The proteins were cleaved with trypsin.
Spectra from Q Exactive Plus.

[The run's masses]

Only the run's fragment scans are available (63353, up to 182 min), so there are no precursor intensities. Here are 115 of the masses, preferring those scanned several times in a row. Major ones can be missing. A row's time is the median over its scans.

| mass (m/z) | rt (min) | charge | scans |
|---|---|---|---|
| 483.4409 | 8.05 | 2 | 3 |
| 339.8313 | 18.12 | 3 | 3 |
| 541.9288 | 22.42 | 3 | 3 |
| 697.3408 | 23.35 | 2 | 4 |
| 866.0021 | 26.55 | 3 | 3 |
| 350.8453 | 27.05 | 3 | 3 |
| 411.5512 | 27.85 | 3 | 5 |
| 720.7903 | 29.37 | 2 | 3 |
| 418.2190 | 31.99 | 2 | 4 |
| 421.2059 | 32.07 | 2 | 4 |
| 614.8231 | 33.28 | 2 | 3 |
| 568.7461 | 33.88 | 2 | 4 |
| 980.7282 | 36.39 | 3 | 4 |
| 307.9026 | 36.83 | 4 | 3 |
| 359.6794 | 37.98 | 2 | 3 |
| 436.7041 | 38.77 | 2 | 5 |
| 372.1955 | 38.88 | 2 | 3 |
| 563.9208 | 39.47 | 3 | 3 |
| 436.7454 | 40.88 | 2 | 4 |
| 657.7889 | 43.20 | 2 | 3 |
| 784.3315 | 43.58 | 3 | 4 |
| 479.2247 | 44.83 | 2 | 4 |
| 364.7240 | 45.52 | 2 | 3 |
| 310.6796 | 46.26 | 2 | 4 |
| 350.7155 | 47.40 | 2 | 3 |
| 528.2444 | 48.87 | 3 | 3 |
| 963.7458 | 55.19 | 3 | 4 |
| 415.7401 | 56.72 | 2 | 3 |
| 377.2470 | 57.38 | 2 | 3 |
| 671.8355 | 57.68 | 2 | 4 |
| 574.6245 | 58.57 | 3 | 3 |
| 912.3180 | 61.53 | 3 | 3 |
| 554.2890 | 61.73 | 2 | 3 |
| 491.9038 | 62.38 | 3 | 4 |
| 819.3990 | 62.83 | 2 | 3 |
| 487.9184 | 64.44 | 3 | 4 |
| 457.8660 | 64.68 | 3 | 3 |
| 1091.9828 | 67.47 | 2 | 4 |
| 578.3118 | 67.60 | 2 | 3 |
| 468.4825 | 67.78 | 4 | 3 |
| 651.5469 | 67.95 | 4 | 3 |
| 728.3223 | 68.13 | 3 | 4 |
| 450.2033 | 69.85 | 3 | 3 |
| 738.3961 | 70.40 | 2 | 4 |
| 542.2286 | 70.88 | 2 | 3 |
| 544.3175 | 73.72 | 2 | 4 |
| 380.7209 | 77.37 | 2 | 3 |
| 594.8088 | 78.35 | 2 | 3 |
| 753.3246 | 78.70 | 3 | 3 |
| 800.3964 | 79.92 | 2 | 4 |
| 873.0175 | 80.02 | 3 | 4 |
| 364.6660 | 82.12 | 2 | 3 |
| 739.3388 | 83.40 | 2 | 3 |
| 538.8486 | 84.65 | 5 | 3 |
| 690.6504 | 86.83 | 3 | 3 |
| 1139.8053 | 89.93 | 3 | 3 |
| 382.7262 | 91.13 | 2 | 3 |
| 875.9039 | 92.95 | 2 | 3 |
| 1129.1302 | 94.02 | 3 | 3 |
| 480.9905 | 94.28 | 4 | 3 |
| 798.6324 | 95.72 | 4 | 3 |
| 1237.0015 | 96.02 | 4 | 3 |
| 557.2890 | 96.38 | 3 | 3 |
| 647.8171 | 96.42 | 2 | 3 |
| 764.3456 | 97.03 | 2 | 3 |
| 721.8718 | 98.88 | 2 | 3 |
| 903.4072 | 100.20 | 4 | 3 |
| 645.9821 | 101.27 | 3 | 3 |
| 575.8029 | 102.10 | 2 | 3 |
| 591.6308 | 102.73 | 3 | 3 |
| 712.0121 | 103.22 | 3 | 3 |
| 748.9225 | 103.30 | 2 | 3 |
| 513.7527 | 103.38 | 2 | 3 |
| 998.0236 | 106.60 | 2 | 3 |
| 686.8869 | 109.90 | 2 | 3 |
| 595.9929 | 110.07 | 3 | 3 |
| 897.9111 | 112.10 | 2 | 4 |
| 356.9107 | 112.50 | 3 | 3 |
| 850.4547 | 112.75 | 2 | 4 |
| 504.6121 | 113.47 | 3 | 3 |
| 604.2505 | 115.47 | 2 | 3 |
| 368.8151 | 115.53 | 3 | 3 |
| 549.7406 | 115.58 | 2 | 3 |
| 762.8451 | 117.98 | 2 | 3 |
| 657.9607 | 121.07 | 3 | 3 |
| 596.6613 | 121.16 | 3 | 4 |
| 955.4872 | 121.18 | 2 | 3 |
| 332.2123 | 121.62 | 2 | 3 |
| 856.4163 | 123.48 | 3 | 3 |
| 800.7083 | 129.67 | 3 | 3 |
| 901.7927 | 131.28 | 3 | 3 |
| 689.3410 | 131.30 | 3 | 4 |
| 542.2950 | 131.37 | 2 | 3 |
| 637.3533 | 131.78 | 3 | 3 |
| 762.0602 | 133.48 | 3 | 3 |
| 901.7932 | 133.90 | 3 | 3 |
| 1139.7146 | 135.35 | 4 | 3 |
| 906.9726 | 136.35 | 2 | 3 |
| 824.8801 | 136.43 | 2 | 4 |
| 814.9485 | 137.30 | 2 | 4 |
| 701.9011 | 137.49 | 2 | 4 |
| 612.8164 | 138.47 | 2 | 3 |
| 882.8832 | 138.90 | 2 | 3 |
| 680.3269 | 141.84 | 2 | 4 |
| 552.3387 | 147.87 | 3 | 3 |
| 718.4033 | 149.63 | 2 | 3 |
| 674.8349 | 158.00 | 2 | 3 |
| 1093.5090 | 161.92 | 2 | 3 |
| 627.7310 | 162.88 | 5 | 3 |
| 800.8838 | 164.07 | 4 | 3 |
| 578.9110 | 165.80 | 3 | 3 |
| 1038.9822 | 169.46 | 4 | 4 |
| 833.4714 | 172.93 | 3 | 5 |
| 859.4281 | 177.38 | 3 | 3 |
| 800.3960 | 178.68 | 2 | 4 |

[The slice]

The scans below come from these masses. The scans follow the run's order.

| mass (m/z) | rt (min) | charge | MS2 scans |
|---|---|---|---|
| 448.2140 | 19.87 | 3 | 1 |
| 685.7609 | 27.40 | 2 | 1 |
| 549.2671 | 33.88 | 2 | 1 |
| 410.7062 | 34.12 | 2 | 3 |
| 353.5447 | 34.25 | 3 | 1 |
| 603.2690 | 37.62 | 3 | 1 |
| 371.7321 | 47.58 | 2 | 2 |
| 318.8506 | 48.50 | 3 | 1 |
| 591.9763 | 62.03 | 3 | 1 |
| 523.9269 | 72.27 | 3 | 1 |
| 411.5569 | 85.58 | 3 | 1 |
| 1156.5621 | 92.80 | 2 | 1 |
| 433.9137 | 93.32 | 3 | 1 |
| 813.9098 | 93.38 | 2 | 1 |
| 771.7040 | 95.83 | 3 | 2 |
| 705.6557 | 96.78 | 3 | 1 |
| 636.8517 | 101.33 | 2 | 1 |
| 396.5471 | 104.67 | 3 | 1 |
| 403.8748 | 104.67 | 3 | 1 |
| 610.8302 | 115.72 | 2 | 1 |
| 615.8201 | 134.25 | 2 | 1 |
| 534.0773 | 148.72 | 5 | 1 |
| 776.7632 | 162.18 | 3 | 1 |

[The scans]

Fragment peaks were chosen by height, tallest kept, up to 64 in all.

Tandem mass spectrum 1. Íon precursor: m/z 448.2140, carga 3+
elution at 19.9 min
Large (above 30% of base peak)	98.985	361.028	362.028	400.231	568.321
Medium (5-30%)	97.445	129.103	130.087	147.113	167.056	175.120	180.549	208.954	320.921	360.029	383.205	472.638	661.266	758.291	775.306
What each peak is:
  175.120 y1
  383.205 y3-17
  400.231 y3
  568.321 y5
  661.266 b5
  758.291 b6-17
  775.306 b6
Match: TREC[+57.0215]NNPAPQR, 0.85; or anything else, 0.15

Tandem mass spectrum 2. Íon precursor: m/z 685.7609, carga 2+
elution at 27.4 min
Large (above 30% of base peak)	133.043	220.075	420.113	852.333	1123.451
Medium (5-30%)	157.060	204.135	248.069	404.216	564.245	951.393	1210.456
What each peak is:
  133.043 a1
  204.135 y2
  220.075 a2
  248.069 b2
  404.216 y4
  420.113 b4
  564.245 y5
  852.333 y7
  951.393 y8
  1123.451 y10
Match: C[+57.0215]SGDVC[+57.0215]QC[+57.0215]AEGK, 0.99

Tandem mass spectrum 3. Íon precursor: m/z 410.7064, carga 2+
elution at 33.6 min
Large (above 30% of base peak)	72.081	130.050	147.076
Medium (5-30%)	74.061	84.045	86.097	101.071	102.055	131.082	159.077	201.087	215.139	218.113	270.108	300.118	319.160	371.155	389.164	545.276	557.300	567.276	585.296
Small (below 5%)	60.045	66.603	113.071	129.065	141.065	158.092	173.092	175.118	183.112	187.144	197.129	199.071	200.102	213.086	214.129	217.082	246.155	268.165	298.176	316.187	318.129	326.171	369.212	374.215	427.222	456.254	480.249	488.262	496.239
What each peak is:
  60.045 immonium S
  74.061 immonium T
  84.045 immonium E-18
  86.097 immonium L/I
  101.071 immonium Q
  102.055 immonium E
  129.065 y1-18
  130.050 y1-17
  131.082 a2
  141.065 b2-18
  147.076 y1
  159.077 b2
  173.092 int TA
  187.144 int TL-28
  197.129 int TL-18
  199.071 int SE-18
  200.102 y2-18
  201.087 y2-17
  215.139 int TL
  217.082 int SE
  218.113 y2
  270.108 b3-18
  298.176 int TLT-18
  300.118 int SET-18
  316.187 int TLT
  318.129 int SET
  319.160 y3
  371.155 b4-18
  389.164 b4
Match: ASETLTAQ, 0.98
Looks chimeric with: GRLEEVGNQAR, charge 3, m/z 410.22; its peaks: y1 175.118, b2 214.129, y2 246.155, y3 374.215, b4 456.254, y5 545.276, b5 585.296

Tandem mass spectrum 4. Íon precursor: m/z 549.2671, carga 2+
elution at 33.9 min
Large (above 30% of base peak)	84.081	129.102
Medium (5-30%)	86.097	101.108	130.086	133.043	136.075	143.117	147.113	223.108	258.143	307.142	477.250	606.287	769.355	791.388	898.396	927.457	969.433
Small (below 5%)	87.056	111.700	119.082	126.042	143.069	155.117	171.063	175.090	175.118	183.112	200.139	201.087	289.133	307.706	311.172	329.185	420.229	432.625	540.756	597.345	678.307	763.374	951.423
What each peak is:
  84.081 immonium K-17
  86.097 immonium L/I
  101.108 a1
  129.102 y1-18
  130.086 y1-17
  133.043 immonium C(cam)
  136.075 immonium Y
  147.113 y1
  183.112 b2-17
  200.139 b2
  201.087 int AE
  289.133 y2-18
  307.142 y2
  311.172 b3-18
  329.185 b3
  420.229 y3
  477.250 y4
  540.756 p-17^2+
  606.287 y5
  678.307 b6
  769.355 y6
  791.388 b7
  898.396 y7
  951.423 b8
  969.433 y8
Match: KAEYEGLC[+57.0215]K, 0.99

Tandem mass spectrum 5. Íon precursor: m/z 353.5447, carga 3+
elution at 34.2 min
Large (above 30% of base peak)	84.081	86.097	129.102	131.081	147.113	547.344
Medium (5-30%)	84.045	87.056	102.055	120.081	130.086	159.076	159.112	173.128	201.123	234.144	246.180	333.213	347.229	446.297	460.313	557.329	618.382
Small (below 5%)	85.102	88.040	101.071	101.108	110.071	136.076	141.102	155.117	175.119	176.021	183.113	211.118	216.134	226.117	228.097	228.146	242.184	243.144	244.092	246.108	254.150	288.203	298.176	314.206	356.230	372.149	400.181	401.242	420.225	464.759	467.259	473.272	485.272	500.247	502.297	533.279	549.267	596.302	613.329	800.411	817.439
What each peak is:
  84.045 immonium E-18
  84.081 immonium K-17
  86.097 immonium L/I
  87.056 immonium N
  101.071 immonium Q
  101.108 immonium K
  102.055 immonium E
  129.102 y1-18
  130.086 y1-17
  147.113 y1
  242.184 b2
  246.180 y2
  333.213 y3
  356.230 b3
  372.149 int NEQ
  446.297 y4
  464.759 y8-17^2+
  467.259 b4-18
  473.272 y8^2+
  485.272 b4
  500.247 int KNEQ
  557.329 y5-17
  596.302 b5-17
  613.329 b5
  800.411 y7-17
  817.439 y7
Match: LKNEQISVK, 0.99

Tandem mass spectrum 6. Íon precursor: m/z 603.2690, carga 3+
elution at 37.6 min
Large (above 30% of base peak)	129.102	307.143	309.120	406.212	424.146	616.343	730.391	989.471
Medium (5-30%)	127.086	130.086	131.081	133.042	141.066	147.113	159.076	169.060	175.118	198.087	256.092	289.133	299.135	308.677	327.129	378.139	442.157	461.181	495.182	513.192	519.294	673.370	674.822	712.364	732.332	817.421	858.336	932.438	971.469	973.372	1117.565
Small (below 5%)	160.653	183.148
What each peak is:
  129.102 y1-18
  130.086 y1-17
  133.042 immonium C(cam)
  147.113 y1
  159.076 a2
  169.060 b2-18
  289.133 y2-18
  299.135 int SGGP
  307.143 y2
  308.677 y5^2+
  327.129 b4-18
  406.212 y3
  442.157 b5-18
  461.181 int C[+57.0215]KGD
  513.192 b6-18
  519.294 y4
  616.343 y5
  673.370 y6
  674.822 y13^2+
  730.391 y7
  732.332 y14^2+
  817.421 y8
  858.336 b9-18
  973.372 b10-18
  989.471 y10
  1117.565 y11
Match: EGGTDAC[+57.0215]KGDSGGPLVC[+57.0215]K, 0.99

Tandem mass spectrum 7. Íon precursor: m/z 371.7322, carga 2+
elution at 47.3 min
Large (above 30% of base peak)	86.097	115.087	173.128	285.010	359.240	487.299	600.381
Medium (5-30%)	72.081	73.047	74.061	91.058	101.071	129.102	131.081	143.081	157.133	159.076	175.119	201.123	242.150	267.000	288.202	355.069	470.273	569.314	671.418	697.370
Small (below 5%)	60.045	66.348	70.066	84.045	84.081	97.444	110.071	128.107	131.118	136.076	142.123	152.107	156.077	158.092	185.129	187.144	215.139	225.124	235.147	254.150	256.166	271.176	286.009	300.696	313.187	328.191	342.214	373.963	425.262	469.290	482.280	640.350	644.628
What each peak is:
  84.045 immonium Q-17
  86.097 immonium L/I
  101.071 immonium Q
  115.087 a2
  143.081 b2
  157.133 int AL-28
  158.092 y1-17
  175.119 y1
  185.129 int AL
  242.150 int LQ
  256.166 b3
  271.176 y2-17
  288.202 y2
  300.696 y5^2+
  313.187 int ALQ
  342.214 y3-17
  359.240 y3
  469.290 y4-18
  470.273 y4-17
  487.299 y4
  600.381 y5
  671.418 y6
Match: AALQALR, 0.50; or AALQAIR, 0.50
Leucine and isoleucine cannot be told apart here.
Looks chimeric with: TVLTGASGHLR, charge 3, m/z 371.21; its peaks: b2 201.123, y3 425.262, y4 482.280, y5 569.314, y6 640.350, y7 697.370

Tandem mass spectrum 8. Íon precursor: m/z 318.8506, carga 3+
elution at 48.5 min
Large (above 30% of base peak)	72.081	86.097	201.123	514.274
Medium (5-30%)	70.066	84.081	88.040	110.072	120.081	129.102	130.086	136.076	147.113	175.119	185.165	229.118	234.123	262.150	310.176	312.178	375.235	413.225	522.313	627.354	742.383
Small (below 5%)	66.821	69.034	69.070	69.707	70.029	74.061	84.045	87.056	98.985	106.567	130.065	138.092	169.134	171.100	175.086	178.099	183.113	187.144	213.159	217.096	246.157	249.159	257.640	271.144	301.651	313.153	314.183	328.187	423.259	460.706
What each peak is:
  72.081 immonium V
  74.061 immonium T
  86.097 immonium L/I
  88.040 immonium D
  110.072 immonium H
  175.119 y1
  185.165 a2
  201.123 int LD-28
  213.159 b2
  229.118 int LD
  257.640 y4^2+
  310.176 b3-18
  312.178 y2
  314.183 y5^2+
  328.187 b3
  413.225 y3
  423.259 b4-18
  514.274 y4
  627.354 y5
  742.383 y6
Match: VLDLTTHR, 0.99

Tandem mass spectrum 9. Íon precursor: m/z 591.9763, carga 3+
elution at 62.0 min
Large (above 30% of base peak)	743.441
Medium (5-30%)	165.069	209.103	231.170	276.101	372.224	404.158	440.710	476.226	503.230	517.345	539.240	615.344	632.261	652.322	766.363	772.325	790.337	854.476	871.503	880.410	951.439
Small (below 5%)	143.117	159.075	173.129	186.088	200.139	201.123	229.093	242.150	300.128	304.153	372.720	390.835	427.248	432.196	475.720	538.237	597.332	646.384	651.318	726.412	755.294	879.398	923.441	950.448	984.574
What each peak is:
  159.075 int AS
  173.129 int SL-28
  200.139 y3-17^2+
  201.123 int SL
  242.150 int LQ
  276.101 b2
  372.224 y6^2+
  404.158 b3
  427.248 y7-18^2+
  503.230 b4
  517.345 y4
  597.332 int PETLR
  632.261 b5
  646.384 y5
  726.412 y6-17
  743.441 y6
  772.325 b7-18
  790.337 b7
  854.476 y7-17
  871.503 y7
  984.574 y8
Match: M[+15.9949]QQVEASLQPETLRK, 0.99

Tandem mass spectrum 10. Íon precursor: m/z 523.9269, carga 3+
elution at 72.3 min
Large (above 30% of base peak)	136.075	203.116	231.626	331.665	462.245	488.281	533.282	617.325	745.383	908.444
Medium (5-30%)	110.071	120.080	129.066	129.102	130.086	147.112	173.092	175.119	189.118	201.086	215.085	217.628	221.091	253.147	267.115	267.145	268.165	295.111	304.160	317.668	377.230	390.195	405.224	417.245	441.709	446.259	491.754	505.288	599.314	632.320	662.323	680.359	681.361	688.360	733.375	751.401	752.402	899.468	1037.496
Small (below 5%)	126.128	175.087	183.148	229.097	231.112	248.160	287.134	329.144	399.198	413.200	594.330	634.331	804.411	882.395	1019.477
What each peak is: none made
Match: no peptide assigned

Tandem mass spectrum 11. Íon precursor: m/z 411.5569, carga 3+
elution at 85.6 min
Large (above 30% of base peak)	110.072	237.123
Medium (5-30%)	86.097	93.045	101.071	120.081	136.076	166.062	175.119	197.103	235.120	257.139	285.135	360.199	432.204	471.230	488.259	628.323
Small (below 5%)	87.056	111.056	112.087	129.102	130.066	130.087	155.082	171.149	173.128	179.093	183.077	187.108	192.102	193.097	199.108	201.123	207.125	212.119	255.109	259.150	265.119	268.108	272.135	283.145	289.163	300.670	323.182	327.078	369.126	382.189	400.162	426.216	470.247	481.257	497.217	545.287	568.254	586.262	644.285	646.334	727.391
What each peak is:
  86.097 immonium L/I
  87.056 immonium N
  101.071 immonium Q
  110.072 immonium H
  112.087 immonium R-17
  120.081 immonium F
  173.128 int TV-28
  175.119 y1
  201.123 int TV
  257.139 a2
  272.135 y2-17
  285.135 b2
  289.163 y2
  360.199 y3
  432.204 b3
  470.247 y4-18
  471.230 y4-17
  488.259 y4
  545.287 b4
  628.323 b5-18
  646.334 b5
  727.391 b6-18
Match: FHFLTVQANR, 0.99

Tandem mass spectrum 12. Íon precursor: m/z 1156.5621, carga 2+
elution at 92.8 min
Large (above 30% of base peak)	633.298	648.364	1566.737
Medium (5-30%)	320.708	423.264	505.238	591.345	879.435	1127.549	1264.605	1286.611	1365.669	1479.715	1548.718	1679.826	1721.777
What each peak is:
  423.264 y3
  505.238 b4
  591.345 y5
  633.298 b5
  648.364 y6
  879.435 y8
  1127.549 y10
  1264.605 y11
  1286.611 b11
  1365.669 y12
  1479.715 y13
  1548.718 y14-18
  1566.737 y14
  1679.826 y15
  1721.777 b15
Match: LYNNQISNTHTFC[+57.0215]AGPAYLK, 0.99

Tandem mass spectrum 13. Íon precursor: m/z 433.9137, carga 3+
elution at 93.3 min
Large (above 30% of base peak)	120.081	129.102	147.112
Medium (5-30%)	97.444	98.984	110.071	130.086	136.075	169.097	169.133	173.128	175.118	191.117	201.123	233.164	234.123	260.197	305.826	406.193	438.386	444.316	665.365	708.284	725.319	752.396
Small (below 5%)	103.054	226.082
What each peak is: none made
Match: unknown

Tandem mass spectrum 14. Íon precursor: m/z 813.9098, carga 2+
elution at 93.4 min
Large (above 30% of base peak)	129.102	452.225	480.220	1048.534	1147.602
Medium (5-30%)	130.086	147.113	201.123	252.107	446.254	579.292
What each peak is:
  129.102 y1-18
  130.086 y1-17
  147.113 y1
  201.123 a2
  252.107 int NH
  452.225 a4
  480.220 b4
  579.292 b5
  1048.534 y9
  1147.602 y10
Match: DLNHVC[+57.0215]IISEEGIK, 0.90

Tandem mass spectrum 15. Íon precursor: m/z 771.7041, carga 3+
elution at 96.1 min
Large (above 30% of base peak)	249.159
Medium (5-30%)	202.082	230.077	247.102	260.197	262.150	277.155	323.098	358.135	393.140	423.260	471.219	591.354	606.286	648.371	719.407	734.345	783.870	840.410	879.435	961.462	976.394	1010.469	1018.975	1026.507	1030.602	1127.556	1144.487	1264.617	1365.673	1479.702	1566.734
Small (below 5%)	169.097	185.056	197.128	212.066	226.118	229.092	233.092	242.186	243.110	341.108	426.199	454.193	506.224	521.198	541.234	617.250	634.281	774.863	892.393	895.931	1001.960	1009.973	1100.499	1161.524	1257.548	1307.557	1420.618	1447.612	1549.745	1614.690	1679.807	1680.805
Relative to scan 12, the neutral mass is about 0.98 Da heavier. Recurring here: that scan's y6, y8, y10, y11, y12, y13, y14 and y15. Shifted by that mass: scan 12's b4 to 506.224, b5 to 634.281.
What each peak is:
  169.097 int PA
  202.082 int SN
  226.118 int AGP
  230.077 int N[+0.9840]N
  242.186 y2-18
  243.110 int NQ
  249.159 a2
  260.197 y2
  277.155 b2
  358.135 int N[+0.9840]NQ
  393.140 int YN[+0.9840]N
  423.260 y3
  471.219 int N[+0.9840]NQI
  506.224 b4
  521.198 int YN[+0.9840]NQ
  591.354 y5
  606.286 a5
  617.250 b5-17
  634.281 b5
  648.371 y6
  719.407 y7
  774.863 y14-18^2+
  783.870 y14^2+
  840.410 y15^2+
  879.435 y8
  895.931 y16-17^2+
  961.462 y17^2+
  1009.973 y18-18^2+
  1010.469 y18-17^2+
  1018.975 y18^2+
  1026.507 y9
  1100.499 y19^2+
  1127.556 y10
  1264.617 y11
  1365.673 y12
  1479.702 y13
  1566.734 y14
  1679.807 y15
  1680.805 y15 M+1
Match: LYN[+0.9840]NQISNTHTFC[+57.0215]AGPAYLK, 0.95

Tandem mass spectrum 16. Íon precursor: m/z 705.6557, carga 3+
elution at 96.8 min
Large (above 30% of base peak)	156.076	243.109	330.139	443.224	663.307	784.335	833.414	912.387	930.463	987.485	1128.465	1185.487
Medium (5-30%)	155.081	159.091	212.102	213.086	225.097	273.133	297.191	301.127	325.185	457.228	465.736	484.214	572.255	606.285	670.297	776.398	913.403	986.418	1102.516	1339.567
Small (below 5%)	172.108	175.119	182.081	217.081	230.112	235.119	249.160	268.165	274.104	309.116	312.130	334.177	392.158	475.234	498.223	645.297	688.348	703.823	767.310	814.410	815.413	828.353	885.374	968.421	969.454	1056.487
What each peak is:
  155.081 int GP
  156.076 y1
  159.091 immonium W
  212.102 int GPG
  213.086 int DP
  217.081 int TD
  225.097 y2-18
  230.112 int QT
  243.109 y2
  268.165 int PGL
  273.133 a2
  274.104 int TDG
  301.127 b2
  312.130 y3-18
  325.185 int GPGL
  330.139 y3
  334.177 int LGY
  443.224 y4
  457.228 b3
  465.736 y9^2+
  484.214 int RDPD
  498.223 b8-18^2+
  572.255 b4
  606.285 y5
  645.297 y6-18
  663.307 y6
  767.310 b6-17
  776.398 y7
  784.335 b6
  828.353 b15-17^2+
  833.414 y8
  912.387 b7
  930.463 y9
  987.485 y10
  1102.516 y11
  1128.465 b9
  1185.487 b10
  1339.567 b12
Match: NWRDPDQTDGPGLGYLSSH, 0.99

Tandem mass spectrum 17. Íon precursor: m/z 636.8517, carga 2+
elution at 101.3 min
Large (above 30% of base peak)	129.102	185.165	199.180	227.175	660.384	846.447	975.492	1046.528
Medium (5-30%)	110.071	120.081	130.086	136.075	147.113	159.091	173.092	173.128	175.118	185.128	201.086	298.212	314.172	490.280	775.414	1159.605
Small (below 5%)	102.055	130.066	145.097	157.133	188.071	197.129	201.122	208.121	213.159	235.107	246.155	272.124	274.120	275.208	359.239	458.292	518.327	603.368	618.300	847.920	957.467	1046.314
What each peak is:
  102.055 immonium E
  157.133 int LA-28
  173.092 int AE-28
  175.118 y1
  185.128 int LA
  199.180 a2
  201.086 int AE
  227.175 b2
  246.155 y2
  272.124 int AEA
  298.212 b3
  314.172 int LAE
  359.239 y3
  490.280 y4
  603.368 y5
  660.384 y6
  775.414 y7
  846.447 y8
  975.492 y9
  1046.528 y10
  1159.605 y11
Match: ILAEADGIMIAR, 0.99

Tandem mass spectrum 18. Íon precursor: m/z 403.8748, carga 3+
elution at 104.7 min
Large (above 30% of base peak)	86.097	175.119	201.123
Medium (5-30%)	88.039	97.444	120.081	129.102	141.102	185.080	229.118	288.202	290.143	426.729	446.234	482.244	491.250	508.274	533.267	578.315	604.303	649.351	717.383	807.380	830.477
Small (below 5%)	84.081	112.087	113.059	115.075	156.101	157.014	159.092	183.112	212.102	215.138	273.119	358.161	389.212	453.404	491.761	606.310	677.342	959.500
What each peak is:
  86.097 immonium L/I
  88.039 a1
  112.087 immonium R-17
  175.119 y1
  201.123 a2
  229.118 b2
  273.119 y2-17
  290.143 y2
  389.212 y3
  446.234 y4
  482.244 y9-18^2+
  491.250 y9^2+
  533.267 y5
  578.315 a5
  604.303 y6
  606.310 b5
  649.351 a6
  677.342 b6
  717.383 y7
  830.477 y8
Match: DLELLASGVDR with a sodium ion in place of a proton (+21.982 Da); the site is not settled, 0.90

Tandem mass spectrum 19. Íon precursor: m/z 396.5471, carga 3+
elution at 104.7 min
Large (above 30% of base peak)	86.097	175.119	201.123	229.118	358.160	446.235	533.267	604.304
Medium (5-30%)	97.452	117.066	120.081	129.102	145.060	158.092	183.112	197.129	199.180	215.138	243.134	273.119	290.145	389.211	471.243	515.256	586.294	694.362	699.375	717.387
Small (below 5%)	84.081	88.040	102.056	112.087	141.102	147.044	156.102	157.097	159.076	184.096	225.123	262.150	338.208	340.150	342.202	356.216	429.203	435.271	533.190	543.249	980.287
Against scan 18, the neutral mass is about 21.98 Da lighter. Shared peaks include scan 18's b2, y1, y2, y3, y4, y5, y6 and y7.
What each peak is:
  86.097 immonium L/I
  88.040 a1
  102.056 immonium E
  112.087 immonium R-17
  117.066 int SG-28
  129.102 int GV-28
  145.060 int SG
  157.097 int GV
  158.092 y1-17
  159.076 int AS
  175.119 y1
  201.123 a2
  215.138 int LE-28
  225.123 int LE-18
  229.118 b2
  243.134 int LE
  273.119 y2-17
  290.145 y2
  338.208 int LEL-18
  340.150 b3-18
  356.216 int LEL
  358.160 b3
  389.211 y3
  446.235 y4
  471.243 b4
  515.256 y5-18
  533.267 y5
  586.294 y6-18
  604.304 y6
  699.375 y7-18
  717.387 y7
Match: DLELLASGVDR, 0.99

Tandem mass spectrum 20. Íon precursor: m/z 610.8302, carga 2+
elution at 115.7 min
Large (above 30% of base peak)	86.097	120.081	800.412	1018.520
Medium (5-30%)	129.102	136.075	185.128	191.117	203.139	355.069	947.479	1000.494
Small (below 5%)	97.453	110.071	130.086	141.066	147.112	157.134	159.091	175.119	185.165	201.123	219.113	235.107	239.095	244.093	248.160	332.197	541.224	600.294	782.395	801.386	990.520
What each peak is:
  86.097 immonium L/I
  120.081 immonium F
  185.128 y2-18
  191.117 int FA-28
  201.123 int TV
  203.139 y2
  219.113 int FA
  244.093 int DQ
  332.197 int FAL
  600.294 b5
  782.395 b7-18
  800.412 b7
  947.479 b8
  990.520 a9
  1018.520 b9
Match: KLDQDTVFALA, 0.80; or anything else, 0.20

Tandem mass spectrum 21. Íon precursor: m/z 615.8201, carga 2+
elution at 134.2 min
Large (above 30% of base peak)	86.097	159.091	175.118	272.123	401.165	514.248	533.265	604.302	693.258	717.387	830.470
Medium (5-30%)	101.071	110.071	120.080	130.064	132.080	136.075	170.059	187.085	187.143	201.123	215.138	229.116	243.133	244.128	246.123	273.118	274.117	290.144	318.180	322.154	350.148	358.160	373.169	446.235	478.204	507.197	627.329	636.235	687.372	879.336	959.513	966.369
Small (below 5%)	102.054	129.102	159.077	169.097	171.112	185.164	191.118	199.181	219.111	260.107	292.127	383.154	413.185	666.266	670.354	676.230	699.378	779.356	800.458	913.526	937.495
Against scan 19, this peptide measures about 43.01 Da heavier. Recurring here: scan 19's y1, y2, y4, y5, y6 and y7. Moved by the same mass: that scan's b2 to 272.123, b3 to 401.165, b4 to 514.248.
What each peak is:
  86.097 immonium L/I
  102.054 immonium E
  159.077 int AS
  175.118 y1
  215.138 int LE-28
  243.133 int LE
  244.128 a2
  272.123 b2
  273.118 y2-17
  290.144 y2
  373.169 a3
  383.154 b3-18
  401.165 b3
  446.235 y4
  514.248 b4
  533.265 y5
  604.302 y6
  627.329 b5
  699.378 y7-18
  717.387 y7
  830.470 y8
  959.513 y9
Match: [+43.0058]-DLELLASGVDR, 0.80; or anything else, 0.20

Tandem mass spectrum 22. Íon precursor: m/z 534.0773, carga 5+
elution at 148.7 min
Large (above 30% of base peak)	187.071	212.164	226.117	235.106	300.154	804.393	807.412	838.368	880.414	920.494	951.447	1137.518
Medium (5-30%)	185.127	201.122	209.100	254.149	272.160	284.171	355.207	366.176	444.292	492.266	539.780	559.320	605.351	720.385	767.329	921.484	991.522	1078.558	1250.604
What each peak is:
  185.127 int AL
  187.071 b2
  201.122 int LS
  226.117 int PGA
  272.160 a3
  284.171 y2
  300.154 b3
  355.207 y3
  366.176 int HLD
  492.266 y4
  539.780 y10^2+
  605.351 y5
  720.385 y6
  807.412 y7
  920.494 y8
  921.484 b20-18^2+
  991.522 y9
  1078.558 y10
  1137.518 b12
  1250.604 b13
Match: DALASAAGHLDDLPGALSALSDLHAHK, 0.99

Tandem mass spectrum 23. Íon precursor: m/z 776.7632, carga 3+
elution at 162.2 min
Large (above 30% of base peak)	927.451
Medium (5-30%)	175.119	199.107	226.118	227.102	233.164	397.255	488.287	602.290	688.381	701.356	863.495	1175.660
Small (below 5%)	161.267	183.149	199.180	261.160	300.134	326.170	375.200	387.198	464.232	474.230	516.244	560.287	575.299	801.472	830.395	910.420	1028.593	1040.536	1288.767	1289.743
What each peak is:
  175.119 y1
  199.107 int PE-28
  227.102 int PE
  233.164 a2
  261.160 b2
  326.170 int PEV
  375.200 b3
  387.198 y3
  464.232 y8^2+
  474.230 y4
  488.287 b4
  560.287 int PAMFL
  602.290 y5
  701.356 y6
  830.395 y7
  910.420 y8-17
  927.451 y8
  1028.593 b9
  1040.536 y9
  1175.660 b10
Match: FLNLLKPAMFLLPEVQSPDR, 0.99

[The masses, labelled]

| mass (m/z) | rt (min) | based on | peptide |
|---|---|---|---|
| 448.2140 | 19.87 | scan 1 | TREC[+57.0215]NNPAPQR |
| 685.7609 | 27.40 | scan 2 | C[+57.0215]SGDVC[+57.0215]QC[+57.0215]AEGK |
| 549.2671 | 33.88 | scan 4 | KAEYEGLC[+57.0215]K |
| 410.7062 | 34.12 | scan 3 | ASETLTAQ |
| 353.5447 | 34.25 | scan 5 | LKNEQISVK |
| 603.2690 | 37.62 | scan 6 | EGGTDAC[+57.0215]KGDSGGPLVC[+57.0215]K |
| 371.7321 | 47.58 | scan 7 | AALQALR (I or L uncertain) |
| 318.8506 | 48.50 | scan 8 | VLDLTTHR |
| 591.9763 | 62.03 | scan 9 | M[+15.9949]QQVEASLQPETLRK |
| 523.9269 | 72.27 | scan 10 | unlabelled |
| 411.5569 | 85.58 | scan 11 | FHFLTVQANR |
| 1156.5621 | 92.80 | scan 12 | LYNNQISNTHTFC[+57.0215]AGPAYLK |
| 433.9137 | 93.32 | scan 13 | unlabelled |
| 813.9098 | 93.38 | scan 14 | DLNHVC[+57.0215]IISEEGIK |
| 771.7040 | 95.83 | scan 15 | LYN[+0.9840]NQISNTHTFC[+57.0215]AGPAYLK |
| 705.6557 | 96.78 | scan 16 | NWRDPDQTDGPGLGYLSSH |
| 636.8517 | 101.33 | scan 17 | ILAEADGIMIAR |
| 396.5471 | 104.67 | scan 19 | DLELLASGVDR |
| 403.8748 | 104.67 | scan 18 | DLELLASGVDR + a sodium ion in place of a proton (+21.982 Da) (site open) |
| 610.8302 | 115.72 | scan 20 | KLDQDTVFALA (uncertain) |
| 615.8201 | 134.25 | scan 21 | [+43.0058]-DLELLASGVDR (uncertain) |
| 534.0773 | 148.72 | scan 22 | DALASAAGHLDDLPGALSALSDLHAHK |
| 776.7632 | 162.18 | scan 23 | FLNLLKPAMFLLPEVQSPDR |